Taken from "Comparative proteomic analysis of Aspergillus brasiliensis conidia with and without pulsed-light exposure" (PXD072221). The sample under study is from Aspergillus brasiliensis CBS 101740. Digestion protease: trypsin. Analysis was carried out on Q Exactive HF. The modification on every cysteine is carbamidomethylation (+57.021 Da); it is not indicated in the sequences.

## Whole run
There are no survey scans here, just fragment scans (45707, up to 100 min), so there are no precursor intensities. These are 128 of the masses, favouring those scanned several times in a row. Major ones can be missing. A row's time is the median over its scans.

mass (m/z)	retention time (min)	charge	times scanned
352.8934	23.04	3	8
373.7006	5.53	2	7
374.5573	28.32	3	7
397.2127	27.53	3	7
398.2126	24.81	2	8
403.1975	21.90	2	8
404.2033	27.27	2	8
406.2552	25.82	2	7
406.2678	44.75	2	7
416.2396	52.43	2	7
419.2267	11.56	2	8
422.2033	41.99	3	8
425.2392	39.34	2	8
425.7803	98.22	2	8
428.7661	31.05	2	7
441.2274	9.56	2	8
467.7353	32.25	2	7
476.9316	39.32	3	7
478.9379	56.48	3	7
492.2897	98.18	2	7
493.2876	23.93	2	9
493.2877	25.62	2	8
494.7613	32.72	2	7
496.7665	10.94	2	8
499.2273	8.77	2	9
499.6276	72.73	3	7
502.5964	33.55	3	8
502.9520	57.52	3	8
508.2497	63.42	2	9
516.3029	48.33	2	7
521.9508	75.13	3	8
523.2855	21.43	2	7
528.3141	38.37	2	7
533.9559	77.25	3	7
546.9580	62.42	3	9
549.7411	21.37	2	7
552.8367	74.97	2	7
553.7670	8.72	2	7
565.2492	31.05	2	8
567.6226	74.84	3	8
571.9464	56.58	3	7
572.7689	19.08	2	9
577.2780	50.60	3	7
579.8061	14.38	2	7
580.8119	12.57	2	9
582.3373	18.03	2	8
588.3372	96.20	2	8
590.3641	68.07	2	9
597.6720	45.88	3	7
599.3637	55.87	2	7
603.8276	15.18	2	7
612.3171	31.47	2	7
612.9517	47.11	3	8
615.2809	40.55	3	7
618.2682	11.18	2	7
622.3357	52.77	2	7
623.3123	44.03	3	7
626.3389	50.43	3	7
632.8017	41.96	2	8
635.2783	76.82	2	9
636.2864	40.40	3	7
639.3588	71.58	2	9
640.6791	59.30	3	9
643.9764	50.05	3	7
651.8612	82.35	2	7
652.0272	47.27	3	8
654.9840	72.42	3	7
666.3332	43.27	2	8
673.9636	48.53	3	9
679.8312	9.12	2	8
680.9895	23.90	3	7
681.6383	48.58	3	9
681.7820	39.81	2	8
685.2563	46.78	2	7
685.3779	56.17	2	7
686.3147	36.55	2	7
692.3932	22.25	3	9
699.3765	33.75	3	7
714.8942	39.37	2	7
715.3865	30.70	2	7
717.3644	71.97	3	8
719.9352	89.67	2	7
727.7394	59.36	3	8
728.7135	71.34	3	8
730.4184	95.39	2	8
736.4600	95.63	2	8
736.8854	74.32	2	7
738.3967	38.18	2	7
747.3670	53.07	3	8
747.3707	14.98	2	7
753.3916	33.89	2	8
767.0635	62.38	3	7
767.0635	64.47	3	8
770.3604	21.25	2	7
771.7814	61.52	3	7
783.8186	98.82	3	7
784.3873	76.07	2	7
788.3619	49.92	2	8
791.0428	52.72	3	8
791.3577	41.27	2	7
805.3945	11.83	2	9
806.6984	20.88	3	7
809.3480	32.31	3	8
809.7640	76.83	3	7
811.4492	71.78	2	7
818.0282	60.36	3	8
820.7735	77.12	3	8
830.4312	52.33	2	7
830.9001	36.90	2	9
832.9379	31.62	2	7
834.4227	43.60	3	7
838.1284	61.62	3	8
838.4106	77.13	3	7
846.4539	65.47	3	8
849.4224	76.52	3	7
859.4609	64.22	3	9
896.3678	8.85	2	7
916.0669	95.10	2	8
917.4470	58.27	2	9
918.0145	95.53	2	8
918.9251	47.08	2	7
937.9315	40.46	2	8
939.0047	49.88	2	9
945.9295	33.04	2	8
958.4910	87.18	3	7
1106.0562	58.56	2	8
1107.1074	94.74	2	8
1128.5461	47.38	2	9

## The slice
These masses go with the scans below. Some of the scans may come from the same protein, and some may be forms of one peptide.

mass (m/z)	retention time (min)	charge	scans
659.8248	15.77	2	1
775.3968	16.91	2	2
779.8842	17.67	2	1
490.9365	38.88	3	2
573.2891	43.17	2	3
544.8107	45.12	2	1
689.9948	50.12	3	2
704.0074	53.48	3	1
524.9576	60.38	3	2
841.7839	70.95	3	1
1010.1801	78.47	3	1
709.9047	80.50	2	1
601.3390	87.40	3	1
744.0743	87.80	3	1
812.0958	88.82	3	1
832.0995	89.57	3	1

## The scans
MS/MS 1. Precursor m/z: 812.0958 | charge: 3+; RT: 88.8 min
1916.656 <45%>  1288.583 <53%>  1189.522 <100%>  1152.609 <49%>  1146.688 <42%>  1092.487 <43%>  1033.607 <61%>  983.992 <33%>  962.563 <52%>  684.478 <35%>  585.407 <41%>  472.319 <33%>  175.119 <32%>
Putative peptide: KLEDISDADSDVLADYVLALIR (confidence 90%)
Source protein: C3H1-type domain-containing protein (ASPBRDRAFT_117221, A0A1L9UX06)
Peaks accounted for: y1 175.12 | y4 472.32 | y5 585.41 | y6 684.48 | y8 962.56 | y9 1033.61 | y10 1146.69 | b11 1189.52 | b12 1288.58

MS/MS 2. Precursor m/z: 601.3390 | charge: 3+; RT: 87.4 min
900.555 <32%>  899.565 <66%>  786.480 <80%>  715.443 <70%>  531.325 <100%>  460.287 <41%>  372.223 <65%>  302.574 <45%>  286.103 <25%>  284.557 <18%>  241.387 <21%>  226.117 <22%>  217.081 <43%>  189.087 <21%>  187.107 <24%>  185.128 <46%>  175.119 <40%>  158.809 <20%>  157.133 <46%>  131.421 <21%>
Putative peptide: TDSLSVNSVLAIAATALR (confidence 90%)
Source protein: Uncharacterized protein (ASPBRDRAFT_36688, A0A1L9V0N4)
Peaks accounted for: int(LA-CO) 157.13 | y1 175.12 | int(LA) 185.13 | int(SV) 187.11 | a2 189.09 | b2 217.08 | b3-H2O 286.10 | y4 460.29 | y5 531.33 | y7 715.44 | y8 786.48 | y9 899.57

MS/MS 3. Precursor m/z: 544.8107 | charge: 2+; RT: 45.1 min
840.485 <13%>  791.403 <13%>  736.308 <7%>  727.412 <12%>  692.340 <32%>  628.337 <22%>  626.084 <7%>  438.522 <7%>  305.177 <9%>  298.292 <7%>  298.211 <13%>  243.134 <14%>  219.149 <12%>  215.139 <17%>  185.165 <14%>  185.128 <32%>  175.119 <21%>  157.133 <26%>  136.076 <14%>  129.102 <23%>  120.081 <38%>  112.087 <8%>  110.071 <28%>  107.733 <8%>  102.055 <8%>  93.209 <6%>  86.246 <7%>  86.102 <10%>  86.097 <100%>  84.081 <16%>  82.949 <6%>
Putative peptide: AILVGEALM[Oxidation]R (confidence 90%)
Source protein: Multifunctional tryptophan biosynthesis protein (ASPBRDRAFT_149325, A0A1L9UPJ7)
Peaks accounted for: immonium L/I 86.10 | immonium E 102.06 | immonium R-NH3 112.09 | a2 157.13 | y1 175.12 | b2 185.13 | b3 298.21 | y6-CH4SO 628.34 | y6 692.34 | y7-CH4SO 727.41 | y7 791.40

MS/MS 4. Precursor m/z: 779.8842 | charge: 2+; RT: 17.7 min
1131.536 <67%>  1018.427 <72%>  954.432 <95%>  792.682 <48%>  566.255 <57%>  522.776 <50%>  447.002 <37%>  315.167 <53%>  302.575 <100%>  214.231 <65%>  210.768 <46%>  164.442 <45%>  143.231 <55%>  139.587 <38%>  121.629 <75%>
Putative peptide: VTNLLTSNHM[Oxidation]QER (confidence 35%); else none of these (confidence 65%)
Source protein: NAD-dependent epimerase/dehydratase domain-containing protein (ASPBRDRAFT_40890, A0A1L9UNK9), if the peptide is right
Peaks accounted for: b3 315.17 | y9 2+ 566.26 | y8 1018.43 | y9 1131.54

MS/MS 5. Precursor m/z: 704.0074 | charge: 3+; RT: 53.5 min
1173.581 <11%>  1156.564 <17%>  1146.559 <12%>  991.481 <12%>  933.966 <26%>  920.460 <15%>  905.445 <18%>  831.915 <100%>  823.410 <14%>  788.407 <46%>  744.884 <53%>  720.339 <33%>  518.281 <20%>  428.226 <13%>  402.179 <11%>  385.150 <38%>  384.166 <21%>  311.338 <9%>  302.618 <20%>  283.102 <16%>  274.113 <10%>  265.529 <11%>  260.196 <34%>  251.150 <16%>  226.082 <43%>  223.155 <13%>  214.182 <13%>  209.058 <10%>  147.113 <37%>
Putative peptide: ENGFSSPRPFASISDEELK (confidence 99%)
Source protein: D-lactate dehydratase (ASPBRDRAFT_27499, A0A1L9US62)
Peaks accounted for: y1 147.11 | b2-H2O 226.08 | y2 260.20 | b3-H2O 283.10 | int(SSPR) 428.23 | y4 518.28 | y6 720.34 | y13 2+ 744.88 | y14 2+ 788.41 | y15-NH3 2+ 823.41 | y15 2+ 831.92 | y16 2+ 905.45 | y8 920.46 | y17 2+ 933.97 | y9 991.48

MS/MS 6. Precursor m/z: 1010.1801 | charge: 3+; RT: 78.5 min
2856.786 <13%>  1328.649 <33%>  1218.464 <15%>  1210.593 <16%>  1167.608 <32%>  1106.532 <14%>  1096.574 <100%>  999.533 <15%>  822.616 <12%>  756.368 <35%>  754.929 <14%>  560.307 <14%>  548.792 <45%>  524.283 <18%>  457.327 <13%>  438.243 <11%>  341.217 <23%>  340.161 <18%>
Putative peptide: VTTSFN[Deamidated]PISNFQAPQNLAPPQQSFAPPK at M+1 (confidence 15%); else VTTSFNPISNFQAPQN[Deamidated]LAPPQQSFAPPK at M+1 (confidence 15%); else VTTSFNPISN[Deamidated]FQAPQNLAPPQQSFAPPK at M+1 (confidence 15%); else none of these (confidence 55%)
Source protein: ENTH domain-containing protein (ASPBRDRAFT_122255, A0A1L9UNY9), if the peptide is right
Peaks accounted for, assuming the first: int(PQN) 340.16 | y3 341.22 | int(PQNLA) 524.28 | y10 2+ 548.79 | y10 1096.57 | y11 1167.61

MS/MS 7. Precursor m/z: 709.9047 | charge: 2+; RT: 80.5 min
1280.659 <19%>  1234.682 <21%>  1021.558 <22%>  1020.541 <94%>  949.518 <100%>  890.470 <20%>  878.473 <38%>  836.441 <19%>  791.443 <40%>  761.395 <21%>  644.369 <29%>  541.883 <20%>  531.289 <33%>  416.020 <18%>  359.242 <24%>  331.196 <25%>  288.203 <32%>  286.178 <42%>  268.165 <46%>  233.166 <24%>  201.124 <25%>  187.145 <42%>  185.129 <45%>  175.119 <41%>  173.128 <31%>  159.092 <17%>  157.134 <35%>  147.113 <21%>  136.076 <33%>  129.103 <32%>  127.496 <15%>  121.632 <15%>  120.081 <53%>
Putative peptide: IATLAASFIGDLAR (confidence 99%)
Source protein: Phosphoacetylglucosamine mutase (ASPBRDRAFT_629961, A0A1L9UG57)
Peaks accounted for: immonium F 120.08 | a2 157.13 | y1 175.12 | b2 185.13 | b3-H2O 268.17 | b3 286.18 | y3 359.24 | y5 531.29 | y6 644.37 | y7 791.44 | y8 878.47 | y9 949.52 | y10 1020.54 | y12 1234.68

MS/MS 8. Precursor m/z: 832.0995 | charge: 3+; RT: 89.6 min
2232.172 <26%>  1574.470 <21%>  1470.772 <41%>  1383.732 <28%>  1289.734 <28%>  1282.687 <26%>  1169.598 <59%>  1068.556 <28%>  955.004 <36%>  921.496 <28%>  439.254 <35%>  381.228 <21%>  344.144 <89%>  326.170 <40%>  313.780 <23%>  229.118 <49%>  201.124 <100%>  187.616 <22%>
Putative peptide: DLDIEPVELSTLTFHYLLGYR (confidence 90%)
Source protein: NAD-dependent epimerase/dehydratase domain-containing protein (ASPBRDRAFT_40890, A0A1L9UNK9)
Peaks accounted for: a2 201.12 | b2 229.12 | int(EPV) 326.17 | b3 344.14 | int(IEPV) 439.25 | y7 921.50 | y16 2+ 955.00 | y8 1068.56 | y9 1169.60 | y10 1282.69 | y11 1383.73 | y12 1470.77

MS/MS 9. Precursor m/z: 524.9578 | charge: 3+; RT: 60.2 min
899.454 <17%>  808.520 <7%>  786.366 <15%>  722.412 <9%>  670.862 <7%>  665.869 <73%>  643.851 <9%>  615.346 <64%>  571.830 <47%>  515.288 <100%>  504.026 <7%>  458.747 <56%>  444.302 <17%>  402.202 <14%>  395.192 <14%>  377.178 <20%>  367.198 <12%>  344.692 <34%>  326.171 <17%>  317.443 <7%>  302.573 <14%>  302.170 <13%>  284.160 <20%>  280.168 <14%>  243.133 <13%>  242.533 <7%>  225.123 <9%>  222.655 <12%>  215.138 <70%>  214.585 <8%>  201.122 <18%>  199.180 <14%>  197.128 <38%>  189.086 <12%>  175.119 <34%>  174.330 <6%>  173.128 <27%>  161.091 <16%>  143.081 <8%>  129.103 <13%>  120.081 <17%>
Putative peptide: ELTSLILDEDRLR (confidence 99%)
Source protein: ENTH domain-containing protein (ASPBRDRAFT_122255, A0A1L9UNY9)
Peaks accounted for: int(TS-CO) 161.09 | int(SL-CO) 173.13 | y1 175.12 | int(TS) 189.09 | int(SL) 201.12 | a2 215.14 | y3 2+ 222.66 | b2-H2O 225.12 | b2 243.13 | y4 2+ 280.17 | int(LTS-H2O) 284.16 | int(LTS) 302.17 | b3-H2O 326.17 | y5 2+ 344.69 | y6 2+ 402.20 | y3 444.30 | y7 2+ 458.75 | y8 2+ 515.29 | y9 2+ 571.83 | y10 2+ 615.35 | y11 2+ 665.87 | y12 2+ 722.41 | y6-NH3 786.37 | y7-NH3 899.45

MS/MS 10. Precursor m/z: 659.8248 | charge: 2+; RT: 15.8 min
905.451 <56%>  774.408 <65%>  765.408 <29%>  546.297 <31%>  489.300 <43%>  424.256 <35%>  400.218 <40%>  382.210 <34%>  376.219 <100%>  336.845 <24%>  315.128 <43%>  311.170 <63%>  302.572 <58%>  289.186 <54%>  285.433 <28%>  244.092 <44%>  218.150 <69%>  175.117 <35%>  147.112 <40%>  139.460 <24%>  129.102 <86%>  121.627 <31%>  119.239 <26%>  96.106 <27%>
Putative peptide: DAGAVMVEGGREK (confidence 99%)
Source protein: D-lactate dehydratase (ASPBRDRAFT_27499, A0A1L9US62)
Peaks accounted for: y1-H2O 129.10 | y1 147.11 | b3 244.09 | b4 315.13 | y5 546.30 | y7 774.41 | y8 905.45

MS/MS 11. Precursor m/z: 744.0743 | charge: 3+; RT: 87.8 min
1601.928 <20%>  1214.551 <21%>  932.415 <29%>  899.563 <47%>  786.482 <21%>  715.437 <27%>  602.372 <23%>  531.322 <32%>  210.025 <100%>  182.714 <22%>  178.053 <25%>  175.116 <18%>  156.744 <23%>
Relative to scan 2, this peptide measures about 428.21 Da heavier. Recurring here: scan 2's y1, y5, y7, y8 and y9.
Putative peptide: [Acetyl]-TERTDSLSVNSVLAIAATALR (confidence 90%)
Source protein: Uncharacterized protein (ASPBRDRAFT_36688, A0A1L9V0N4)
Peaks accounted for: y1 175.12 | y5 531.32 | y6 602.37 | y7 715.44 | y8 786.48 | y9 899.56 | b8 932.42 | b11-H2O 1214.55

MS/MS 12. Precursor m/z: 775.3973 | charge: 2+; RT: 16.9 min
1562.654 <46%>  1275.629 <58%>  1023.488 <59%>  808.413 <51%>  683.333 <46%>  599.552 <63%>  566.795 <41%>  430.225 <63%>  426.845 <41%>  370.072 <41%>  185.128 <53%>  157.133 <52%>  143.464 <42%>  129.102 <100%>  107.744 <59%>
Putative peptide: AIAEAASQYSKPEGK (confidence 60%); else none of these (confidence 40%)
Source protein: Phosphoacetylglucosamine mutase (ASPBRDRAFT_629961, A0A1L9UG57), if the peptide is right
Peaks accounted for: y1-H2O 129.10 | a2 157.13 | b2 185.13 | y4 430.23 | y13 2+ 683.33 | y7 808.41

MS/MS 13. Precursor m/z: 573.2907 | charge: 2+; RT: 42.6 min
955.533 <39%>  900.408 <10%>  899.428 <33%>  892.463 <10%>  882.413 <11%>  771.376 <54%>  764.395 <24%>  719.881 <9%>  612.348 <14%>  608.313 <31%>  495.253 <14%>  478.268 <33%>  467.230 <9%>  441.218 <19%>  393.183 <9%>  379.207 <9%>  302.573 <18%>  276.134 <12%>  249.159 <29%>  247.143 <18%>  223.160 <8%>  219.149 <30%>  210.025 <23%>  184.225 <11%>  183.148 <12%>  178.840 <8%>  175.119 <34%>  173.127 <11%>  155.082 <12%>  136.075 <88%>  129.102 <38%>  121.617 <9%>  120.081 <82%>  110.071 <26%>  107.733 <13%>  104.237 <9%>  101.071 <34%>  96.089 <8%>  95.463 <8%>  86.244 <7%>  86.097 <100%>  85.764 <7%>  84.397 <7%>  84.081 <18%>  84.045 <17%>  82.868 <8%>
Putative peptide: VFQYGTAGFR (confidence 99%)
Source protein: Phosphoacetylglucosamine mutase (ASPBRDRAFT_629961, A0A1L9UG57)
Peaks accounted for: immonium Q-NH3 84.05 | immonium Q 101.07 | immonium F 120.08 | immonium Y 136.08 | y1 175.12 | a2 219.15 | b2 247.14 | int(AGF) 276.13 | y3 379.21 | y8-H2O 2+ 441.22 | y6 608.31 | y7 771.38 | y8-NH3 882.41 | y8 899.43

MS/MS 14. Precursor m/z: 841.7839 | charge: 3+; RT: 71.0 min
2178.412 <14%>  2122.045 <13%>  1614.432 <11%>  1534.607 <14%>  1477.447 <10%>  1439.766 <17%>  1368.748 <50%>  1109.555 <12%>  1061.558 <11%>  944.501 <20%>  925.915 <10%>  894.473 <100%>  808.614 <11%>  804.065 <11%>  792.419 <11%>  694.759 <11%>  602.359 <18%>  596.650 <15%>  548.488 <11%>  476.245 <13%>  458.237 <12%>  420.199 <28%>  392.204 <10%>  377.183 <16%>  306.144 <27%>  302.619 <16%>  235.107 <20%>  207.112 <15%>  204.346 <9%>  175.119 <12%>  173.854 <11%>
Putative peptide: SFAAVFIPGGHAPLVDLGGDKELGR (confidence 90%)
Source protein: D-lactate dehydratase (ASPBRDRAFT_27499, A0A1L9US62)
Peaks accounted for: y1 175.12 | a2 207.11 | b2 235.11 | b3 306.14 | b4 377.18 | int(PGGHA) 420.20 | b5-H2O 458.24 | b5 476.25 | y5 602.36 | y18 2+ 894.47 | y9 944.50 | y13 1368.75 | y14 1439.77

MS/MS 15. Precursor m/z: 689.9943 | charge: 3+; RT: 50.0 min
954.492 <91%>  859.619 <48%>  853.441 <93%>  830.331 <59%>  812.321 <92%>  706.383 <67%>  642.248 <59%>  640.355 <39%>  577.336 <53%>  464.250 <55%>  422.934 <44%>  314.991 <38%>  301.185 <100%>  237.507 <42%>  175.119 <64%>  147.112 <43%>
Putative peptide: M[Oxidation]LHDESTVGQTFELYGPK (confidence 99%)
Source protein: NAD-dependent epimerase/dehydratase domain-containing protein (ASPBRDRAFT_40890, A0A1L9UNK9)
Peaks accounted for: y1 147.11 | y3 301.19 | y4 464.25 | y5 577.34 | b5 642.25 | y6 706.38 | b7-H2O 812.32 | b7 830.33 | y7 853.44 | y8 954.49

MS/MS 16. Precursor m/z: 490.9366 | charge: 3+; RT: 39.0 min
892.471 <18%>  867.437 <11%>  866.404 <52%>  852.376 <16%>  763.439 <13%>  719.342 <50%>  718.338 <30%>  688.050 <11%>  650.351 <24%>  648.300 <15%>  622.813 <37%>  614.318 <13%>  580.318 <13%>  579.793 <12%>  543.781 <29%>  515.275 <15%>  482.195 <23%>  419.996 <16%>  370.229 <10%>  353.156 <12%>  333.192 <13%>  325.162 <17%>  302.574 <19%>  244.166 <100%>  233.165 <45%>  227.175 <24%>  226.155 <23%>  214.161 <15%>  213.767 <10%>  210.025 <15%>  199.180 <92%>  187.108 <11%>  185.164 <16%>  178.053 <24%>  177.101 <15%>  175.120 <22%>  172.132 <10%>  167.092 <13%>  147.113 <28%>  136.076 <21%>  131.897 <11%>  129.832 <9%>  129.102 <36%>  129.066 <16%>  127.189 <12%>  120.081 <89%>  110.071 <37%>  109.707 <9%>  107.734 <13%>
Putative peptide: LLSAGHE[Methyl]VTFASPK (confidence 75%); else none of these (confidence 25%)
Source protein: D-lactate dehydratase (ASPBRDRAFT_27499, A0A1L9US62), if the peptide is right
Peaks accounted for: immonium H 110.07 | immonium F 120.08 | int(AG) 129.07 | y1-H2O 129.10 | y1 147.11 | a2 199.18 | y2-H2O 226.16 | b2 227.18 | y2 244.17 | int(SAGH) 353.16 | y9 2+ 515.28 | y10 2+ 543.78 | b12 2+ 614.32 | y12 2+ 622.81 | y6 650.35 | y8 892.47

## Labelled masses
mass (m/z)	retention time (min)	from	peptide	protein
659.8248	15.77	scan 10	DAGAVMVEGGREK	D-lactate dehydratase (A0A1L9US62)
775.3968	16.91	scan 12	AIAEAASQYSKPEGK (uncertain)	Phosphoacetylglucosamine mutase (A0A1L9UG57), if the peptide is right
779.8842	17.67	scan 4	VTNLLTSNHM[Oxidation]QER (only a guess)	NAD-dependent epimerase/dehydratase domain-containing protein (A0A1L9UNK9), if the peptide is right
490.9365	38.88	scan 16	LLSAGHE[Methyl]VTFASPK (uncertain)	D-lactate dehydratase (A0A1L9US62), if the peptide is right
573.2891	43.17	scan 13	VFQYGTAGFR	Phosphoacetylglucosamine mutase (A0A1L9UG57)
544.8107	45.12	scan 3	AILVGEALM[Oxidation]R	Multifunctional tryptophan biosynthesis protein (A0A1L9UPJ7)
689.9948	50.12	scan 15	M[Oxidation]LHDESTVGQTFELYGPK	NAD-dependent epimerase/dehydratase domain-containing protein (A0A1L9UNK9)
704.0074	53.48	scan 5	ENGFSSPRPFASISDEELK	D-lactate dehydratase (A0A1L9US62)
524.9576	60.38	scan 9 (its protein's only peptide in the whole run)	ELTSLILDEDRLR	ENTH domain-containing protein (A0A1L9UNY9) (rests on one peptide)
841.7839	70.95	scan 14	SFAAVFIPGGHAPLVDLGGDKELGR	D-lactate dehydratase (A0A1L9US62)
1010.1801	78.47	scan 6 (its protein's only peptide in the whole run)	VTTSFN[Deamidated]PISNFQAPQNLAPPQQSFAPPK at M+1 (only a guess)	ENTH domain-containing protein (A0A1L9UNY9), if the peptide is right (rests on one peptide)
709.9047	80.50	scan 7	IATLAASFIGDLAR	Phosphoacetylglucosamine mutase (A0A1L9UG57)
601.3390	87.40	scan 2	TDSLSVNSVLAIAATALR	Uncharacterized protein (A0A1L9V0N4)
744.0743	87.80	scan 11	[Acetyl]-TERTDSLSVNSVLAIAATALR	Uncharacterized protein (A0A1L9V0N4)
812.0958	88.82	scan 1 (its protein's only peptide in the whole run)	KLEDISDADSDVLADYVLALIR	C3H1-type domain-containing protein (A0A1L9UX06) (rests on one peptide)
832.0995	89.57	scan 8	DLDIEPVELSTLTFHYLLGYR	NAD-dependent epimerase/dehydratase domain-containing protein (A0A1L9UNK9)

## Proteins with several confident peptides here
- Scans 2 and 11: 2 peptides of Uncharacterized protein (ASPBRDRAFT_36688, A0A1L9V0N4). These scans cover residues 2-22 of its 360 residues.
- Scans 5, 10 and 14: 3 peptides of D-lactate dehydratase (ASPBRDRAFT_27499, A0A1L9US62). These scans cover residues 93-136 and 208-220 of its 304 residues. Scan 16 may belong here too.
- Scans 7 and 13: 2 peptides of Phosphoacetylglucosamine mutase (ASPBRDRAFT_629961, A0A1L9UG57). These scans cover residues 24-33 and 311-324 of its 551 residues. Scan 12 may belong here too.
- Scans 8 and 15: 2 peptides of NAD-dependent epimerase/dehydratase domain-containing protein (ASPBRDRAFT_40890, A0A1L9UNK9). These scans cover residues 239-256 and 324-344 of its 372 residues. Scan 4 may belong here too.